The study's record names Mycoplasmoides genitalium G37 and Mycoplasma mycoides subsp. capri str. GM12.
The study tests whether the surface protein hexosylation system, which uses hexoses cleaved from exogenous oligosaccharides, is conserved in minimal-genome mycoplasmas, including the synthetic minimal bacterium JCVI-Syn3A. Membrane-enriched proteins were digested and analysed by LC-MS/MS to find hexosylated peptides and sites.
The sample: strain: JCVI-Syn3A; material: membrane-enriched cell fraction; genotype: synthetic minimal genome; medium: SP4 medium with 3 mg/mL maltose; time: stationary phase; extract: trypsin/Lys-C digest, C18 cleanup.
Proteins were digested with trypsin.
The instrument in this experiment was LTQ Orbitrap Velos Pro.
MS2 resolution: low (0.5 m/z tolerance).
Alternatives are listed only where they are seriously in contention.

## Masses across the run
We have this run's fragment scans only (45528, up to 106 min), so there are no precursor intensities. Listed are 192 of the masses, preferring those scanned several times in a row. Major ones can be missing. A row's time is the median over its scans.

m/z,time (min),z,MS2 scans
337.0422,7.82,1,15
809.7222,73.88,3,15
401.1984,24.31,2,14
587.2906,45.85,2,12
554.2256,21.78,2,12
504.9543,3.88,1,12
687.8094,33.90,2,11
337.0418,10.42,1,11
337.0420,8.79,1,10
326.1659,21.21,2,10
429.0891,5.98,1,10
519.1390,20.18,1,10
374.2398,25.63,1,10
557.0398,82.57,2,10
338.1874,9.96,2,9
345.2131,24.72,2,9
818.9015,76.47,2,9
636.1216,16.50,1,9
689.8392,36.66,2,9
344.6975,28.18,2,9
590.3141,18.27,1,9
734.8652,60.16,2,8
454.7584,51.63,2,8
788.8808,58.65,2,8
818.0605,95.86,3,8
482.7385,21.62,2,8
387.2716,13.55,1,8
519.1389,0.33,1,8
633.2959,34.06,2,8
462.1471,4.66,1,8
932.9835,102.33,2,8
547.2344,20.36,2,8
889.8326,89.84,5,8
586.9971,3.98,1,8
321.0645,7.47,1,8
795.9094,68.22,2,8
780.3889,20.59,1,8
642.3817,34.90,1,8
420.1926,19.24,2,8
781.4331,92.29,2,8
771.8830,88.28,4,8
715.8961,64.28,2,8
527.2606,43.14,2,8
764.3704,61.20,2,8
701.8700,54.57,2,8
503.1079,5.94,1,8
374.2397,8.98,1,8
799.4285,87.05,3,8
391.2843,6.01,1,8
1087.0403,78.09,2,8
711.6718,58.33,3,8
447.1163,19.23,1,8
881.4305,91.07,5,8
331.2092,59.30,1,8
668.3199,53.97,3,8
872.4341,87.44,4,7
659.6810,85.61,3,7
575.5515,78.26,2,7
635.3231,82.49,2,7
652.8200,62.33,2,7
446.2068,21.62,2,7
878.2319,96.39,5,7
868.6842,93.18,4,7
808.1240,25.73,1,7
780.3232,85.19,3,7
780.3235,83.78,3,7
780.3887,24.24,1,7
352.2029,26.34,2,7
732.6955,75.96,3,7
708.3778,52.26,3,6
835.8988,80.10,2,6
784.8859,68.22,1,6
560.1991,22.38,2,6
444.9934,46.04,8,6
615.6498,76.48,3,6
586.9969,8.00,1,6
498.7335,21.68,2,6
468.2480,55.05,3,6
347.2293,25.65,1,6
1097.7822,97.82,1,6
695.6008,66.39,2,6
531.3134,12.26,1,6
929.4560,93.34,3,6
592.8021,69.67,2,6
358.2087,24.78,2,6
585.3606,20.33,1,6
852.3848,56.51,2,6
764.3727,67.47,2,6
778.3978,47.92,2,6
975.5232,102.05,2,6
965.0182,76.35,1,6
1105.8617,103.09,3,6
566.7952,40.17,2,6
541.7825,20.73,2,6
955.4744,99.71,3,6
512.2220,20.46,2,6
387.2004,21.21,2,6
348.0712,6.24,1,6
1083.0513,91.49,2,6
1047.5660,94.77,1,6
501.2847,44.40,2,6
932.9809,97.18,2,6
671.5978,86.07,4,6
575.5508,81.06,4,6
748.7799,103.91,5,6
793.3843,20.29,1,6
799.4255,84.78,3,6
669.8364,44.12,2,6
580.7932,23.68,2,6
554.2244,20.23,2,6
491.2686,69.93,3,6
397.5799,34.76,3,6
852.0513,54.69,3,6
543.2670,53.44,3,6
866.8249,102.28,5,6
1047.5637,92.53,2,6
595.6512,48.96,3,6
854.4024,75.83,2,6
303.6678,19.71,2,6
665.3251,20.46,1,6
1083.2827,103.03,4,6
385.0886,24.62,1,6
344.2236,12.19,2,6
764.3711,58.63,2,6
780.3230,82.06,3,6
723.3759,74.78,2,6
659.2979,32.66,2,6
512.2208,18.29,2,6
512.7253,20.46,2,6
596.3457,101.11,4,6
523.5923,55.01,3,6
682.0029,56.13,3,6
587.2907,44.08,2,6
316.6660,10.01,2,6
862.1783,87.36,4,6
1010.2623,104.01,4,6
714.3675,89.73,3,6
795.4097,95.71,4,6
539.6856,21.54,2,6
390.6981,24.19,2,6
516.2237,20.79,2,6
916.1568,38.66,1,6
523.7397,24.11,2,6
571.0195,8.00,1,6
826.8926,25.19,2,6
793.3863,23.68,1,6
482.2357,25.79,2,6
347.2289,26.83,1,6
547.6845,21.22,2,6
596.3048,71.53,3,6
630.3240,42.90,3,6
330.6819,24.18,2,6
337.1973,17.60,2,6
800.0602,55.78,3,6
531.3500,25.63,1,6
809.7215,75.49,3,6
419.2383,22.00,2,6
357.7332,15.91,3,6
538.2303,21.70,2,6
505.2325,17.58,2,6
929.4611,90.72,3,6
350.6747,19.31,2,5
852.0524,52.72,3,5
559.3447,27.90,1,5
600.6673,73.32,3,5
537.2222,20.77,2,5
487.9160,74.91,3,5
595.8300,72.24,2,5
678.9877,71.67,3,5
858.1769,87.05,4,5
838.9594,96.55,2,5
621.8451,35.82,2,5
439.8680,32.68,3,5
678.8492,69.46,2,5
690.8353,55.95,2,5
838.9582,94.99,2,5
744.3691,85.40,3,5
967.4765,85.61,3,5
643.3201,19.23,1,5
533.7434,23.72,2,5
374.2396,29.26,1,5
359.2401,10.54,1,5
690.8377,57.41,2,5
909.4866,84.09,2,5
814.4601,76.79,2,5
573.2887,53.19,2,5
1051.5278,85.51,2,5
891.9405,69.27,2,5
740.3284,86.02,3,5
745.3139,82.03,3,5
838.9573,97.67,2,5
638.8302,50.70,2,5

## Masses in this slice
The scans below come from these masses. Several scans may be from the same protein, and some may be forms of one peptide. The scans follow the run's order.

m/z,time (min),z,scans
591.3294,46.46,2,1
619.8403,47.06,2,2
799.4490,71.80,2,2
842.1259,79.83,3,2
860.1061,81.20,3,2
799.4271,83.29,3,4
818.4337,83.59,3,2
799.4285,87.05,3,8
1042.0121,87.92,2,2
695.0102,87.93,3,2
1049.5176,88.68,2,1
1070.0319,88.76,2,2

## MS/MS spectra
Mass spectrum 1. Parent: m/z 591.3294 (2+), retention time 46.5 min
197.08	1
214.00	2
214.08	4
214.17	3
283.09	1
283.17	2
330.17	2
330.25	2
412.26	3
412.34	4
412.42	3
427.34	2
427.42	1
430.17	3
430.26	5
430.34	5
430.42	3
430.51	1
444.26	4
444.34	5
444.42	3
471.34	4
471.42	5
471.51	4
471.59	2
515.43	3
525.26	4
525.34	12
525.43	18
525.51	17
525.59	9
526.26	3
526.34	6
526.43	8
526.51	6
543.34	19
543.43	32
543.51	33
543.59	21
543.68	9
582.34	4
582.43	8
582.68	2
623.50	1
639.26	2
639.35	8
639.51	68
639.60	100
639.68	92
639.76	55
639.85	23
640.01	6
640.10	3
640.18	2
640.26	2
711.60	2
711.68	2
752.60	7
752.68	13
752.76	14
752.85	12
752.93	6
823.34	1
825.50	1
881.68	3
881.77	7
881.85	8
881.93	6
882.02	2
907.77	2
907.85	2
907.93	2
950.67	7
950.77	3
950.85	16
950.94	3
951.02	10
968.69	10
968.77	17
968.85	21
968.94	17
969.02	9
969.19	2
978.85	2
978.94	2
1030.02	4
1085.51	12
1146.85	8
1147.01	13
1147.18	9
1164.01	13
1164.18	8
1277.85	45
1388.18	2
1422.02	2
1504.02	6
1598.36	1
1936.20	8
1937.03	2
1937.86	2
Peak assignments: {"b2": 214.17, "b4-H2O": 412.34, "b4": 430.34, "y5": 471.42, "a5": 515.43, "b5-H2O": 525.34, "b5": 543.51, "y7": 639.60, "b7": 711.60, "y8": 752.76, "y9": 881.85, "b9": 907.93, "y10-H2O or a10": 950.85, "y10": 968.85, "b10": 978.85}
Best hit: VNSEIPAPVAGK
Estimated confidence: strong, 90%
Protein: Dihydrolipoamide acetyltransferase component of pyruvate dehydrogenase complex (pdhC, A0AAE2JT52, Mycoplasma mycoides)

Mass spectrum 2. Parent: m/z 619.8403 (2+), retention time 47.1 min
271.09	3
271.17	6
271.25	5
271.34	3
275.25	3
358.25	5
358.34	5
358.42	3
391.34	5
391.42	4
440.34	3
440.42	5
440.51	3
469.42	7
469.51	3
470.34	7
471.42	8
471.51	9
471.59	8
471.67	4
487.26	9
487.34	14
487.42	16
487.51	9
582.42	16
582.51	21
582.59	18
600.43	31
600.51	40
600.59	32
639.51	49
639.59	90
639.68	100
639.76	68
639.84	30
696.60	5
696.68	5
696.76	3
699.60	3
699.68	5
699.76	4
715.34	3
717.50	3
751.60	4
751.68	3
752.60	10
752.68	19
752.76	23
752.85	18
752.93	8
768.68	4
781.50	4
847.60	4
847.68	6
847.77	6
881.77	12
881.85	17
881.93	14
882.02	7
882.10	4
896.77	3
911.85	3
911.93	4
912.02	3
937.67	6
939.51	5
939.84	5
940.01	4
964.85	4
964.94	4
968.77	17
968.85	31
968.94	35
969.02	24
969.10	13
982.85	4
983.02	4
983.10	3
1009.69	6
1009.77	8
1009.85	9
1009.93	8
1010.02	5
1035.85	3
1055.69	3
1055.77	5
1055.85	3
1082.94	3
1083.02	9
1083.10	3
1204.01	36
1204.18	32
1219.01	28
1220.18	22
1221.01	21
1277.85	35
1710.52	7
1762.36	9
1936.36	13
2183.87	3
Peak assignments: {"b2": 271.25, "y3": 275.25, "b3": 358.34, "b4-H2O": 469.42, "y5": 471.51, "b4": 487.42, "b5-H2O": 582.51, "b5": 600.51, "y7": 639.68, "b7-NH3": 751.60, "y8": 752.76, "b7": 768.68, "b8-H2O": 847.68, "y9": 881.85, "b9": 964.94, "y10": 968.94, "b10": 1035.85, "y11": 1083.02}
Best hit: [+57.0215]-VNSEIPAPVAGK
Estimated confidence: very weak, 35%
Protein: Dihydrolipoamide acetyltransferase component of pyruvate dehydrogenase complex (pdhC, A0AAE2JT52, Mycoplasma mycoides), if the peptide is right

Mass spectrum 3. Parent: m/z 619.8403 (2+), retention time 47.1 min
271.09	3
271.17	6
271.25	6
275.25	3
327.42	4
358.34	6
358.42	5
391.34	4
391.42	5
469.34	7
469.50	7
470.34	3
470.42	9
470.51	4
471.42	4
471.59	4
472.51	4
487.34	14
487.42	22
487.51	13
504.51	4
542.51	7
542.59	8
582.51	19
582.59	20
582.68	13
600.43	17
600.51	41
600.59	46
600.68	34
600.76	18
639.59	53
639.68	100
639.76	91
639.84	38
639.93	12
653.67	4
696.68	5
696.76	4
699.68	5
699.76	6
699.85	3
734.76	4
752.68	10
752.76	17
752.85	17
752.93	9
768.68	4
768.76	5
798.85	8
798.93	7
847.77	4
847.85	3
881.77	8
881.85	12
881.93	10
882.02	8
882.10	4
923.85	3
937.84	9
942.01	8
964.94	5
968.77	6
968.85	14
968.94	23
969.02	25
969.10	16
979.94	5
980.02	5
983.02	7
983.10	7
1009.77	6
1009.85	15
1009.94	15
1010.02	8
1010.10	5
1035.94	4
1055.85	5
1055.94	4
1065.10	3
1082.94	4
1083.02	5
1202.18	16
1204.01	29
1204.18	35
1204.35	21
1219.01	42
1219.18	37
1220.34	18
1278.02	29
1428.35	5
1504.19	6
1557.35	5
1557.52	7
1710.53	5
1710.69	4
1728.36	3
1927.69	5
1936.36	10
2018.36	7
Peak assignments: {"b3": 358.34, "b4-H2O": 469.50, "b4-NH3": 470.42, "b4": 487.42, "y6": 542.59, "b5-H2O": 582.59, "b5": 600.59, "y7": 639.68, "y8-H2O": 734.76, "y8": 752.76, "b7": 768.76, "b8-H2O": 847.77, "y9": 881.85, "b9": 964.94, "y10": 969.02, "b10": 1035.94, "y11": 1083.02}
Best hit: [+57.0215]-VNSEIPAPVAGK
Estimated confidence: weak, 40%
Protein: Dihydrolipoamide acetyltransferase component of pyruvate dehydrogenase complex (pdhC, A0AAE2JT52, Mycoplasma mycoides), if the peptide is right

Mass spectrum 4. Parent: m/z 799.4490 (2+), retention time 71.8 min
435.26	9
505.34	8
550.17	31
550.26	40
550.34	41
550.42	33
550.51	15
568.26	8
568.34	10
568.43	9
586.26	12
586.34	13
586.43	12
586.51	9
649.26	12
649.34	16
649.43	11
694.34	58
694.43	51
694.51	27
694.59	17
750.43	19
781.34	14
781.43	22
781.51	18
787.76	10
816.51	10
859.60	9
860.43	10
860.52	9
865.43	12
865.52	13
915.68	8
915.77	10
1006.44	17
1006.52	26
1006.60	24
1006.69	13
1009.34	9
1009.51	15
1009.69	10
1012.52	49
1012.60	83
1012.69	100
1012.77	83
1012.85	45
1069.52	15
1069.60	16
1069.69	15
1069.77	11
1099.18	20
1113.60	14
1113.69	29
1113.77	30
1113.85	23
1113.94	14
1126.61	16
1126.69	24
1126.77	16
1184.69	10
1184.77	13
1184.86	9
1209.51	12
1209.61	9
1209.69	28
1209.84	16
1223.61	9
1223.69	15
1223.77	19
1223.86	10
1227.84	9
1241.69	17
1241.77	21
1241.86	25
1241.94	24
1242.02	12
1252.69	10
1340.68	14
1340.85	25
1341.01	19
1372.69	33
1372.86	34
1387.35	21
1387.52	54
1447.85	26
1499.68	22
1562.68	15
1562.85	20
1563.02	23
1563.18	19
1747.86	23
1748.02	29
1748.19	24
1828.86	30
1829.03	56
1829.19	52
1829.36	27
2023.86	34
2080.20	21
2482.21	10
Peak assignments: {"b7-H2O": 568.34, "b7": 586.34, "y7": 816.51, "y8": 915.77, "y9": 1012.69, "y10": 1113.77, "y11": 1184.77, "y12-H2O": 1223.77, "y12": 1241.86, "y13": 1340.85}
Best hit: ASVVGATPVSNDLIVR
Estimated confidence: strong, 90%
Protein: Dihydrolipoamide acetyltransferase component of pyruvate dehydrogenase complex (pdhC, A0AAE2JT52, Mycoplasma mycoides)

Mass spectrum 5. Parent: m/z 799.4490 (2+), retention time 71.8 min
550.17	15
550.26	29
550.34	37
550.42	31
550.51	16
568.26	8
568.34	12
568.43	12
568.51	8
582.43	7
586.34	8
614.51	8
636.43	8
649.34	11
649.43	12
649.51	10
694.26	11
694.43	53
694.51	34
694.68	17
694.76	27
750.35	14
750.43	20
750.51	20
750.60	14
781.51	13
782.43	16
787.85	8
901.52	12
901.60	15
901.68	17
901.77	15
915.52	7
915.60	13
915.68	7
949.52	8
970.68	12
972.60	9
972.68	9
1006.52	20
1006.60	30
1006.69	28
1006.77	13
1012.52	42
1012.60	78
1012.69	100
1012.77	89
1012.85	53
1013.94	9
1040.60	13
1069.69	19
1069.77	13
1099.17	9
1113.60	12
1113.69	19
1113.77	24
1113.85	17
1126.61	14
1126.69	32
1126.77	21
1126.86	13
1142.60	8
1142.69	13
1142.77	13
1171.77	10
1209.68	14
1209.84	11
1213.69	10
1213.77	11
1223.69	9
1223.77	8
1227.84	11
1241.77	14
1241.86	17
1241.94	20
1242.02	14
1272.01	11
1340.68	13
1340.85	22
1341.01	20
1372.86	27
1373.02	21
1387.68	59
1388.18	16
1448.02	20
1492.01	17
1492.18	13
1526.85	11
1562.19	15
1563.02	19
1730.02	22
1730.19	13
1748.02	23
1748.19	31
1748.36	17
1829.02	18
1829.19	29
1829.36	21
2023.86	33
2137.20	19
The same precursor as scan 4 and at about the same time. Recurring here: scan 4's b7, y8, y9, y10, y12 and y13.
Peak assignments: {"b7-H2O": 568.34, "b7": 586.34, "b9": 782.43, "y8": 915.60, "y9": 1012.69, "y10": 1113.77, "y12-H2O": 1223.69, "y12": 1241.94, "y13": 1340.85, "y15": 1526.85}
Best hit: ASVVGATPVSNDLIVR
Estimated confidence: moderate, 80%
Protein: Dihydrolipoamide acetyltransferase component of pyruvate dehydrogenase complex (pdhC, A0AAE2JT52, Mycoplasma mycoides), if the peptide is right

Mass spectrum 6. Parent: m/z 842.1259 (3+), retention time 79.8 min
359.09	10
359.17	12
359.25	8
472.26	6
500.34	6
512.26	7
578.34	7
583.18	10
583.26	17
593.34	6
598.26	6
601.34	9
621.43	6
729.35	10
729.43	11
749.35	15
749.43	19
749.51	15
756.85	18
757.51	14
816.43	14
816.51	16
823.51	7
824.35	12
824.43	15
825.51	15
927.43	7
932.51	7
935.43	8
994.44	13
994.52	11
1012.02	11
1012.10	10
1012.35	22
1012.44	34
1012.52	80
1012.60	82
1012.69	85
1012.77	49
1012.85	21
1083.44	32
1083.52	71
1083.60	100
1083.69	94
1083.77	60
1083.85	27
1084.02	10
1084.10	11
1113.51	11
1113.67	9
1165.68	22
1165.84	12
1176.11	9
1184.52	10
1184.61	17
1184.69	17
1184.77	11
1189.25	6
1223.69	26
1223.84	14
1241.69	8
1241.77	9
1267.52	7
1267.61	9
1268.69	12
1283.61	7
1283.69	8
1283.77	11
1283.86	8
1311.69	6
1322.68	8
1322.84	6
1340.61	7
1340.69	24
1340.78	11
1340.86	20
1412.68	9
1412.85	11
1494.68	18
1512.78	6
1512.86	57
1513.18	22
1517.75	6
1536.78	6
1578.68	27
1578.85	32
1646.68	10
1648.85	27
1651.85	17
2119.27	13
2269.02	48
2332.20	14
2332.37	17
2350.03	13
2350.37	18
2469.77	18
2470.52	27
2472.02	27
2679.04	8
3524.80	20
Against scan 4, this peptide measures about 926.47 Da heavier. The peaks in common include that scan's y7, y9, y10 and y12. Moved by the same mass: that scan's b7 to 1512.86 (b15 here).
Peak assignments: {"y4": 500.34, "y5-NH3": 598.26, "y12++": 621.43, "y6": 729.43, "b15++": 756.85, "y7": 816.51, "b8": 927.43, "y9-H2O": 994.52, "y9": 1012.69, "y10": 1113.51, "b23++": 1176.11, "b11 or y11": 1184.52, "y12-H2O": 1223.69, "y12": 1241.77, "b12": 1283.77, "b13 or y13": 1340.69, "b15": 1512.86, "b23-H2O": 2332.37, "b23": 2350.37}
Best hit: KVEVVEENASVVGATPVSNDLIVR
Estimated confidence: strong, 90%
Protein: Dihydrolipoamide acetyltransferase component of pyruvate dehydrogenase complex (pdhC, A0AAE2JT52, Mycoplasma mycoides)

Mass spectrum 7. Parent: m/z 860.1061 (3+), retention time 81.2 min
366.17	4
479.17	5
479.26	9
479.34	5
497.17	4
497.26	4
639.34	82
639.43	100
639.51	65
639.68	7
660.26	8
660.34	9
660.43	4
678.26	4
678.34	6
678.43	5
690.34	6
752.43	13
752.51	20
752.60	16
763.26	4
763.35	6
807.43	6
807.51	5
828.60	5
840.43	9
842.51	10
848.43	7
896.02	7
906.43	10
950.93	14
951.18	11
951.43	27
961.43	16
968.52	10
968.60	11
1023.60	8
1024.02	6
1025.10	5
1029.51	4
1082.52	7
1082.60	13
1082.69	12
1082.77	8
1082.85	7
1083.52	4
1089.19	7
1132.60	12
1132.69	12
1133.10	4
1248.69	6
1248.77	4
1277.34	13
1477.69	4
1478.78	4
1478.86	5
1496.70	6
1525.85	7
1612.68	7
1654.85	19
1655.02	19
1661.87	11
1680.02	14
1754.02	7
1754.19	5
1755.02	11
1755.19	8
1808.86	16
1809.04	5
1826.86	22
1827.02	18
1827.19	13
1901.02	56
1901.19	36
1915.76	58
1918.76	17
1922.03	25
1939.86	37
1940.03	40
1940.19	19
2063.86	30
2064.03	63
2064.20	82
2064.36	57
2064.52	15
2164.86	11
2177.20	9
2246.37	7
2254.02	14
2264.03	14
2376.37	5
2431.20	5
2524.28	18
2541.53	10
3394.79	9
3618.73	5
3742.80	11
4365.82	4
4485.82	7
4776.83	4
Compared with scan 1, this peptide measures about 1396.65 Da heavier. The peaks in common include that scan's y7, y8 and y10. Moved by the same mass: scan 1's b4 to 1826.86 (b16 here), b5 to 1940.03 (b17 here).
Peak assignments: {"b5-H2O": 497.17, "y7": 639.43, "b6-H2O": 660.34, "b6": 678.34, "b12-H2O++": 690.34, "y8": 752.51, "y15++": 763.35, "b7-H2O": 807.43, "b15-H2O++": 840.43, "b8-H2O": 906.43, "y18++": 950.93, "b17-H2O++": 961.43, "y10": 968.60, "y19-H2O++": 1023.60, "y11": 1082.60, "y20++": 1089.19, "y21++": 1132.60, "b13-H2O": 1478.86, "b13": 1496.70, "y15": 1525.85, "y16": 1655.02, "y17": 1754.02, "b16-H2O": 1808.86, "b16": 1826.86, "y18": 1901.02, "b17-H2O": 1922.03, "b17": 1940.03, "y19": 2064.20, "y20": 2177.20, "y21-H2O": 2246.37, "y21": 2264.03, "y23-H2O": 2431.20}
Best hit: EGQSLYFVETDKVNSEIPAPVAGK
Estimated confidence: strong, 90%
Protein: Dihydrolipoamide acetyltransferase component of pyruvate dehydrogenase complex (pdhC, A0AAE2JT52, Mycoplasma mycoides)

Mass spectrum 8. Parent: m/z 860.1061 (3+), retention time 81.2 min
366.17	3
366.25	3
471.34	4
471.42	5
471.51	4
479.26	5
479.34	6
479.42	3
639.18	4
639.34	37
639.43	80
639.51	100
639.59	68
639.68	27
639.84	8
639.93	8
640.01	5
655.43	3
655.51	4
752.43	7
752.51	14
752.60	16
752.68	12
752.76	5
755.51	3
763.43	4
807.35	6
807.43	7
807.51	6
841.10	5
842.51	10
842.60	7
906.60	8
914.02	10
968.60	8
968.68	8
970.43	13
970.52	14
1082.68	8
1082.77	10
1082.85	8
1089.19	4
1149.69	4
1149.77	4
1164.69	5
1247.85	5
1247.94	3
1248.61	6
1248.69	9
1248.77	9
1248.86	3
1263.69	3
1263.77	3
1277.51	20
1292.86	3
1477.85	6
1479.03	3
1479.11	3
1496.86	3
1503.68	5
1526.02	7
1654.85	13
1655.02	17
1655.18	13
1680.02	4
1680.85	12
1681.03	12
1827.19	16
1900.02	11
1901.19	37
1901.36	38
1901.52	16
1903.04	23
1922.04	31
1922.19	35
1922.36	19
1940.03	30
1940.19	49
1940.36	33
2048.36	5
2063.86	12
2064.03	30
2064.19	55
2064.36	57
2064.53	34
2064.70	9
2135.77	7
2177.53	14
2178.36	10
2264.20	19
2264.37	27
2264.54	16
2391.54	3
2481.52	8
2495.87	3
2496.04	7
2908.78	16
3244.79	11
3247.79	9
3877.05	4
Same precursor as scan 7 and at about the same time. Shared peaks include scan 7's y15, y15++, y16, y18, y19, y20, y20++ and y21.
Peak assignments: {"y5": 471.42, "y7": 639.51, "y13++": 655.51, "y8": 752.60, "y15++": 763.43, "b7-H2O": 807.43, "b8-H2O": 906.60, "b16++": 914.02, "y10": 968.68, "b17++": 970.52, "y11": 1082.77, "y20++": 1089.19, "y13-NH3": 1292.86, "b13": 1496.86, "y15": 1526.02, "y16": 1655.02, "b15-H2O": 1680.02, "b15-NH3": 1681.03, "b16": 1827.19, "y18": 1901.36, "b17-H2O": 1922.19, "b17": 1940.19, "y19": 2064.36, "y20": 2177.53, "y20 13C": 2178.36, "y21": 2264.37}
Best hit: EGQSLYFVETDKVNSEIPAPVAGK
Estimated confidence: very strong, 99%
Protein: Dihydrolipoamide acetyltransferase component of pyruvate dehydrogenase complex (pdhC, A0AAE2JT52, Mycoplasma mycoides)

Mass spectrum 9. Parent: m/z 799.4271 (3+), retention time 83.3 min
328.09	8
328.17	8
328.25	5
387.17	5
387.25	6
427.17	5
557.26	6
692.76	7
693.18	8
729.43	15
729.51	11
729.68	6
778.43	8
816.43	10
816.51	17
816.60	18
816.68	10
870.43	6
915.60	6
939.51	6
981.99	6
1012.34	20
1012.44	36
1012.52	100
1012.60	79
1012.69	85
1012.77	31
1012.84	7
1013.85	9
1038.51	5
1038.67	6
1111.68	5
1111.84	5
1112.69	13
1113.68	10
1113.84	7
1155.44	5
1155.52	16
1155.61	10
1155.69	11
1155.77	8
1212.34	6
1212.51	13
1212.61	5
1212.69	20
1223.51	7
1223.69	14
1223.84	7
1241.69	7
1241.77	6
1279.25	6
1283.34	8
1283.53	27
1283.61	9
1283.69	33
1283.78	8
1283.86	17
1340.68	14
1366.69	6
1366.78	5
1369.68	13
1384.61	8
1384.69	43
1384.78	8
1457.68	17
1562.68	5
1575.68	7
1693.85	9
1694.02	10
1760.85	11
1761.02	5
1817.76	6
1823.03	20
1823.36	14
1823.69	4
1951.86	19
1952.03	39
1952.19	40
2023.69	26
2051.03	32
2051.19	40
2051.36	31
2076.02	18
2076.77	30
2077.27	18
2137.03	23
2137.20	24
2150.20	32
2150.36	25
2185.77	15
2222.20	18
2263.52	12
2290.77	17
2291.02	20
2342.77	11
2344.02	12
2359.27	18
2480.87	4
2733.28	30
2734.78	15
Compared with scan 6, this peptide measures about 128.10 Da lighter. Recurring here: that scan's y6, y7, y9 and y12. Moved by the same mass, divided by the ion's charge: that scan's b12 to 1155.52 (b11 here), b15 to 1384.69 (b14 here), b15++ to 693.18 (b14++ here), b23 to 2222.20 (b22 here), b23++ to 1111.68 (b22++ here).
Peak assignments: {"b3": 328.17, "y3": 387.25, "b4": 427.17, "y10++": 557.26, "b14++": 693.18, "y6": 729.43, "y7": 816.60, "b8": 870.43, "y8": 915.60, "b9-H2O": 939.51, "y9": 1012.52, "b10-H2O": 1038.67, "b22++": 1111.68, "b11": 1155.52, "b12": 1212.69, "y12-H2O": 1223.69, "y12": 1241.69, "b13": 1283.69, "y13": 1340.68, "b14-H2O": 1366.69, "b14": 1384.69, "b16-H2O": 1562.68, "y17-H2O": 1694.02, "y18-H2O": 1823.03, "b22": 2222.20}
Best hit: VEVVEENASVVGATPVSNDLIVR
Estimated confidence: very strong, 99%
Protein: Dihydrolipoamide acetyltransferase component of pyruvate dehydrogenase complex (pdhC, A0AAE2JT52, Mycoplasma mycoides)

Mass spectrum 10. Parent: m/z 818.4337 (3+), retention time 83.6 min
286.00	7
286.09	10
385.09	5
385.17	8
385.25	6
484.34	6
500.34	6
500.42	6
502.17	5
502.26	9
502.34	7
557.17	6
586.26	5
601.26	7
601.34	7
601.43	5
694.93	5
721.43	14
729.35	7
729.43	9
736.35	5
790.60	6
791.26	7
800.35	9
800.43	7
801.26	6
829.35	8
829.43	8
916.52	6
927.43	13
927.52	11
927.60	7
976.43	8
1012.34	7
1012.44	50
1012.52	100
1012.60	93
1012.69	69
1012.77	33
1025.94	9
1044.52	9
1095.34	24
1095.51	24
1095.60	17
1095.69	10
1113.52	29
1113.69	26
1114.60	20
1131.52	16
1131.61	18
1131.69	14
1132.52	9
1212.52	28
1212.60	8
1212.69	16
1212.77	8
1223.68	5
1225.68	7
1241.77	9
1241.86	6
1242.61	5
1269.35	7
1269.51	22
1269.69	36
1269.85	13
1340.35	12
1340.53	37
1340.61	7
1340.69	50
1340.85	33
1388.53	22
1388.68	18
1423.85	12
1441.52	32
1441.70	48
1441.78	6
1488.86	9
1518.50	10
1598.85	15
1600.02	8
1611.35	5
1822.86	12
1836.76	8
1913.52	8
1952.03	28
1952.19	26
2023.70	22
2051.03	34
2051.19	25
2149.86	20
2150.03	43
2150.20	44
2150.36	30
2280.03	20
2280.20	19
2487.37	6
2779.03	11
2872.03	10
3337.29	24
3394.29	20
Compared with scan 9, this peptide measures about 57.02 Da heavier. The peaks in common include that scan's y6, y9 and y12. Moved by the same mass: that scan's b3 to 385.17, b4 to 484.34, b8 to 927.43, b11 to 1212.52, b12 to 1269.69.
Peak assignments: {"b2": 286.09, "b3": 385.17, "b4": 484.34, "y4": 500.34, "b14++": 721.43, "y6": 729.43, "y16-H2O++": 790.60, "b8": 927.43, "y19-H2O++": 976.43, "y9": 1012.52, "b10-H2O or y10-H2O": 1095.51, "y10": 1113.69, "y10 13C": 1114.60, "b22-H2O++ or b22-NH3++": 1131.52, "b11": 1212.52, "y12-H2O": 1223.68, "y12": 1241.77, "b12": 1269.69, "b13 or y13": 1340.53, "b14": 1441.70, "y18-H2O": 1822.86, "y19-H2O": 1952.03, "y22-NH3": 2280.20}
Best hit: [+57.0215]-VEVVEENASVVGATPVSNDLIVR
Estimated confidence: moderate, 70%
Protein: Dihydrolipoamide acetyltransferase component of pyruvate dehydrogenase complex (pdhC, A0AAE2JT52, Mycoplasma mycoides), if the peptide is right

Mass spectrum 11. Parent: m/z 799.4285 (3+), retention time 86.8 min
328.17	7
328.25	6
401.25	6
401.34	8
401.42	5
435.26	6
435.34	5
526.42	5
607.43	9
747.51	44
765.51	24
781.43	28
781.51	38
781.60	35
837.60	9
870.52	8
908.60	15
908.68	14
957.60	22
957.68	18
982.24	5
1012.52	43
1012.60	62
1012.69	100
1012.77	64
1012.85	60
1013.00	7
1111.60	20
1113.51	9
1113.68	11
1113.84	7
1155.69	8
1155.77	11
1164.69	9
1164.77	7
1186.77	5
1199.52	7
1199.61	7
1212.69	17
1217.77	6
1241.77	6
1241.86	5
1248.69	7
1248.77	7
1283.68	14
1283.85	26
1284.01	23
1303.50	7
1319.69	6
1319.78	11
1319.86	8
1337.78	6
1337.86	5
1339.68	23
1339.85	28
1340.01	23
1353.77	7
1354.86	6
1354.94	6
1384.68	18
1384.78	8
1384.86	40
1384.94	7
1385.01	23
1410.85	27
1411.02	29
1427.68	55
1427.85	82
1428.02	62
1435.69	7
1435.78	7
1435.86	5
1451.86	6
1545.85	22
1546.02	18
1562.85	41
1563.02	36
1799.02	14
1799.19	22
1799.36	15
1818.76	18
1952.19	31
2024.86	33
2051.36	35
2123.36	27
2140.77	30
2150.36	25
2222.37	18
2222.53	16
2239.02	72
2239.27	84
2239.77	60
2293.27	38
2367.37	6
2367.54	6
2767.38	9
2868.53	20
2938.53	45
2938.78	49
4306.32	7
Same precursor as scan 9, but 4 min later. The peaks in common include that scan's b11, b12, b13, b14, b22, b22++, y9 and y12.
Peak assignments: {"b3": 328.17, "b7-H2O": 781.51, "b8": 870.52, "b9": 957.60, "y9": 1012.69, "b22++": 1111.60, "y10": 1113.68, "b11": 1155.77, "b12": 1212.69, "y12": 1241.77, "b13": 1283.85, "b14": 1384.86, "b16-H2O": 1562.85, "b21": 2123.36, "y21-H2O": 2150.36, "b22": 2222.37}
Best hit: VEVVEENASVVGATPVSNDLIVR
Estimated confidence: strong, 90%
Protein: Dihydrolipoamide acetyltransferase component of pyruvate dehydrogenase complex (pdhC, A0AAE2JT52, Mycoplasma mycoides)

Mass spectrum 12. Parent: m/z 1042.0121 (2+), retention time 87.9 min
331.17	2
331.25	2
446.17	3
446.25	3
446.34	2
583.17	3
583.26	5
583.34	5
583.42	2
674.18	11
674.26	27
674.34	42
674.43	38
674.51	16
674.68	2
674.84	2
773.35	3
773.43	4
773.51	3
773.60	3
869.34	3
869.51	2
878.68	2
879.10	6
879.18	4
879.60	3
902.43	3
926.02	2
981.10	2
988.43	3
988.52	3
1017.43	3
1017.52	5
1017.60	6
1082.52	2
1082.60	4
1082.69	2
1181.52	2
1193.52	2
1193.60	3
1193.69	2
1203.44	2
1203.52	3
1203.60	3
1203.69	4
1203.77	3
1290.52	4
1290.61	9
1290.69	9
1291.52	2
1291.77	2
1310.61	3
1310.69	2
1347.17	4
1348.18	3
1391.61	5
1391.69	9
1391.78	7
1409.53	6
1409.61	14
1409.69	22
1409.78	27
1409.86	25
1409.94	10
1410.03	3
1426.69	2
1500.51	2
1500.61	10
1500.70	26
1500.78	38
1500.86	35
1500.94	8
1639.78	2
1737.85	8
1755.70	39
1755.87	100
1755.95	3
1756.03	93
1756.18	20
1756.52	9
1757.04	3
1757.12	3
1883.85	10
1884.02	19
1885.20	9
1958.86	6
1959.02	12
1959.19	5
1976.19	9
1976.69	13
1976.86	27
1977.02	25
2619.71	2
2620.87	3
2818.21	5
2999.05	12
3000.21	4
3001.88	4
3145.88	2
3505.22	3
Peak assignments: {"y3": 331.17, "y4": 446.17, "b6": 583.34, "y6": 674.34, "y7": 773.43, "y16-H2O++": 869.51, "y8": 902.43, "y9": 1017.60, "b11": 1181.52, "y10": 1203.69, "y11": 1290.61, "b12": 1310.61, "b13-H2O": 1391.69, "b13": 1409.78, "y13": 1500.78, "y16-H2O": 1737.85, "y16": 1755.87}
Best hit: VVEPSAPLSWDEVPMN[+0.9840]GVR
Estimated confidence: very strong, 98%
Protein: Dihydrolipoamide acetyltransferase component of pyruvate dehydrogenase complex (pdhC, A0AAE2JT52, Mycoplasma mycoides)

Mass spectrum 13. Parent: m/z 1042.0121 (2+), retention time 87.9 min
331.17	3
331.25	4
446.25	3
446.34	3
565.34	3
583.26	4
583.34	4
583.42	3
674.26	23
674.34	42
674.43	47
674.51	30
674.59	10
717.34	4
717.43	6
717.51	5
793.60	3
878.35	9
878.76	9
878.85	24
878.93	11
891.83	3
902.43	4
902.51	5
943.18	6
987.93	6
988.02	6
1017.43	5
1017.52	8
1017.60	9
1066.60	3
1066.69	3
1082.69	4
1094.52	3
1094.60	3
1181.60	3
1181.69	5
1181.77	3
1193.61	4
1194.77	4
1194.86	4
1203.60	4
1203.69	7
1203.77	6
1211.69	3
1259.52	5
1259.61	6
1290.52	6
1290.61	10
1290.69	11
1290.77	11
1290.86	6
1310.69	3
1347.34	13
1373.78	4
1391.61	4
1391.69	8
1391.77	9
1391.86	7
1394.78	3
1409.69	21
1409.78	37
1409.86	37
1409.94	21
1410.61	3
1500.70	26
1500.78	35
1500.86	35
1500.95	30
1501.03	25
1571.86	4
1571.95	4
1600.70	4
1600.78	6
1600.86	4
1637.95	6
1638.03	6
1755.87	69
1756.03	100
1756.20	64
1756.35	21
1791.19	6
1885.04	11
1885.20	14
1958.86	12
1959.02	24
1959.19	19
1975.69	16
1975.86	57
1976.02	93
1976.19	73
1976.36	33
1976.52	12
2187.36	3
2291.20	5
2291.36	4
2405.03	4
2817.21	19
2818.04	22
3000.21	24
The same precursor as scan 12 and at about the same time. The peaks in common include scan 12's y4, y6, y8, y9, y10, y11, y13 and y16.
Peak assignments: {"y3": 331.25, "y4": 446.34, "b6-H2O": 565.34, "b6": 583.34, "y6": 674.43, "b8": 793.60, "y16++": 878.85, "y8": 902.51, "y17++": 943.18, "y9": 1017.60, "b10": 1066.60, "b11": 1181.69, "y10": 1203.69, "y11": 1290.69, "b12": 1310.69, "b13-H2O": 1391.77, "b13": 1409.86, "y13": 1500.86, "y14": 1571.86, "b15": 1637.95, "y16": 1756.03, "y17": 1885.20}
Best hit: VVEPSAPLSWDEVPMN[+0.9840]GVR
Estimated confidence: strong, 90%
Protein: Dihydrolipoamide acetyltransferase component of pyruvate dehydrogenase complex (pdhC, A0AAE2JT52, Mycoplasma mycoides)

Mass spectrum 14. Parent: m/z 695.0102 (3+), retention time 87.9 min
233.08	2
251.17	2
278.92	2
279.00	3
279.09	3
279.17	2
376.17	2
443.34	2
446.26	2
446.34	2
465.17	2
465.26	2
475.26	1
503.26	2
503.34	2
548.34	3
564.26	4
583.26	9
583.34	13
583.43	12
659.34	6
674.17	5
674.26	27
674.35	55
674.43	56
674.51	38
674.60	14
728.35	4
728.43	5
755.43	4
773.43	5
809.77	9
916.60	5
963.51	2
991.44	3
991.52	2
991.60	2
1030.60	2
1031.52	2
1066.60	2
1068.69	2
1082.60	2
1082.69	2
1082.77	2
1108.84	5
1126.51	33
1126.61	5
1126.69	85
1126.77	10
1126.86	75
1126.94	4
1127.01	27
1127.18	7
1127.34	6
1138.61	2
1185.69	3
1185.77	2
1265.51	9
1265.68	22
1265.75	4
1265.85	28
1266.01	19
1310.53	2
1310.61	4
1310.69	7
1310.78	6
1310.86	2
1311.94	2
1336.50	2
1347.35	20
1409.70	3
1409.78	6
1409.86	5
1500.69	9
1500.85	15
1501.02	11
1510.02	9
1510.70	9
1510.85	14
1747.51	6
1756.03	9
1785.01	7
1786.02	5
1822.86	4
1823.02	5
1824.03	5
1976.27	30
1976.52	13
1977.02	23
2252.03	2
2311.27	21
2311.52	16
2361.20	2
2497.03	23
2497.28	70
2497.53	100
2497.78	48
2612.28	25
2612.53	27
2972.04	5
Peak assignments: none made
Best hit: no reliable match

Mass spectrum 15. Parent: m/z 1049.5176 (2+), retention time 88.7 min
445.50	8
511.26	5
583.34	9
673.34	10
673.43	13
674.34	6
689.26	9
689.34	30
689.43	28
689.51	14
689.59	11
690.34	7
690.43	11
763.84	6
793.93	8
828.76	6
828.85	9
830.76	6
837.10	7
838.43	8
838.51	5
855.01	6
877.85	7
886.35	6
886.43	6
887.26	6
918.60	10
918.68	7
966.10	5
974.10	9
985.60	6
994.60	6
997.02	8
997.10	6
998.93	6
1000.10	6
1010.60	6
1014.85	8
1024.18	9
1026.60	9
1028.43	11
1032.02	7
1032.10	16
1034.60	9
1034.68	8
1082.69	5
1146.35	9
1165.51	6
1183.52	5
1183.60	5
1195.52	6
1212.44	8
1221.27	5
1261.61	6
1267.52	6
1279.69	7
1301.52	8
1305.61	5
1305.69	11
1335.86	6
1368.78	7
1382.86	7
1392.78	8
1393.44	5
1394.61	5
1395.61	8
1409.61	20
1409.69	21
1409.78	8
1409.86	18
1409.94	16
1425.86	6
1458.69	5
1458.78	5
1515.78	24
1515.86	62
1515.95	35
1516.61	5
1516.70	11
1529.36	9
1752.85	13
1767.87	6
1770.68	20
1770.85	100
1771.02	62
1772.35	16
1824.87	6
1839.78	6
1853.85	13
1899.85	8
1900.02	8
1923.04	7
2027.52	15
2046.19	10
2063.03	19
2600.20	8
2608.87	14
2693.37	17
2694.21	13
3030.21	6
Against scan 12, this peptide measures about 15.01 Da heavier. Recurring here: scan 12's b6 and b13. Moved by the same mass: that scan's y6 to 689.34, y11 to 1305.69, y13 to 1515.86, y16 to 1770.85.
Peak assignments: {"y4": 445.50, "b6": 583.34, "y6": 689.34, "y14++": 793.93, "y16++": 886.35, "y11": 1305.69, "b13": 1409.69, "y13": 1515.86, "y16-H2O": 1752.85, "b16": 1767.87, "y16": 1770.85, "b17": 1824.87, "y17": 1899.85}
Best hit: VVEPSAPLSWDEVPM[+15.9949]NGVR
Estimated confidence: very strong, 98%
Protein: Dihydrolipoamide acetyltransferase component of pyruvate dehydrogenase complex (pdhC, A0AAE2JT52, Mycoplasma mycoides)

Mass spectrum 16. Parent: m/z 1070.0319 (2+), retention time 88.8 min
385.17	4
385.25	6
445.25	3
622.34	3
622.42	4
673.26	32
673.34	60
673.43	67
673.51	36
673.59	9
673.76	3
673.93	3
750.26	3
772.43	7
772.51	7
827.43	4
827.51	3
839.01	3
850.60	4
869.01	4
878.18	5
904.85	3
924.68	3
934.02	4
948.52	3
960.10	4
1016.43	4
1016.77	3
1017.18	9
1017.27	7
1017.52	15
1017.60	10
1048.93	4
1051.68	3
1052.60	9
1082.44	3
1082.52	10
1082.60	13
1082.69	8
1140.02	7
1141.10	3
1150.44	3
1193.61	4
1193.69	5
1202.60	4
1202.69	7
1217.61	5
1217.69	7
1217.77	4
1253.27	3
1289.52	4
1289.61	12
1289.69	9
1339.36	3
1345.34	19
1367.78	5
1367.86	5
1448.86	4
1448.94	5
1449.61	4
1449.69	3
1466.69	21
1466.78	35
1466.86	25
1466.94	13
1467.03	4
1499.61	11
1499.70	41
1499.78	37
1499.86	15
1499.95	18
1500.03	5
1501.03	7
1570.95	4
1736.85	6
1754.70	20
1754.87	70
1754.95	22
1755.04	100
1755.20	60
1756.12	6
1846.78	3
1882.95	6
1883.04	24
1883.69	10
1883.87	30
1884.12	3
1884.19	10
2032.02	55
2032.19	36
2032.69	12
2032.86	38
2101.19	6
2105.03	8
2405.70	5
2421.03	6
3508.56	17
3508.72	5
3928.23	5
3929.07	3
Peak assignments: {"b3": 385.25, "y4": 445.25, "b6-H2O": 622.42, "y6": 673.43, "y7": 772.43, "b8": 850.60, "y16-H2O++": 869.01, "y16++": 878.18, "y9": 1016.43, "y10": 1202.69, "y11": 1289.61, "b12": 1367.78, "b13-H2O": 1448.94, "b13": 1466.78, "y13": 1499.70, "y14": 1570.95, "y16-H2O": 1736.85, "y16": 1755.04, "y17": 1883.69}
Best hit: [+57.0215]-VVEPSAPLSWDEVPMNGVR
Estimated confidence: moderate, 75%
Protein: Dihydrolipoamide acetyltransferase component of pyruvate dehydrogenase complex (pdhC, A0AAE2JT52, Mycoplasma mycoides), if the peptide is right

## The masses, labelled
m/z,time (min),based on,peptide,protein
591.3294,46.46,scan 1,VNSEIPAPVAGK,pdhC
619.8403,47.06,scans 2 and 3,[+57.0215]-VNSEIPAPVAGK (only a guess),"pdhC, if the peptide is right"
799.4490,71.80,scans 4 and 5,ASVVGATPVSNDLIVR,pdhC
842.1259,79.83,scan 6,KVEVVEENASVVGATPVSNDLIVR,pdhC
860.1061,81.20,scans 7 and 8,EGQSLYFVETDKVNSEIPAPVAGK,pdhC
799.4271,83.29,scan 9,VEVVEENASVVGATPVSNDLIVR,pdhC
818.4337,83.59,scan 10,[+57.0215]-VEVVEENASVVGATPVSNDLIVR (uncertain),"pdhC, if the peptide is right"
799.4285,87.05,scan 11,VEVVEENASVVGATPVSNDLIVR,pdhC
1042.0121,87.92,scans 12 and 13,VVEPSAPLSWDEVPMN[+0.9840]GVR,pdhC
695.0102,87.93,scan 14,no label,-
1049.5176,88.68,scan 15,VVEPSAPLSWDEVPM[+15.9949]NGVR,pdhC
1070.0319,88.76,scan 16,[+57.0215]-VVEPSAPLSWDEVPMNGVR (uncertain),"pdhC, if the peptide is right"

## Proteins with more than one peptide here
- Scans 1, 4, 6, 7, 8, 9, 11, 12, 13 and 15: 6 peptides of Dihydrolipoamide acetyltransferase component of pyruvate dehydrogenase complex (pdhC, A0AAE2JT52, Mycoplasma mycoides). These scans cover residues 31-54, 96-119 and 191-209 of its 428 residues. Scans 2, 3, 5, 10 and 16 may belong here too.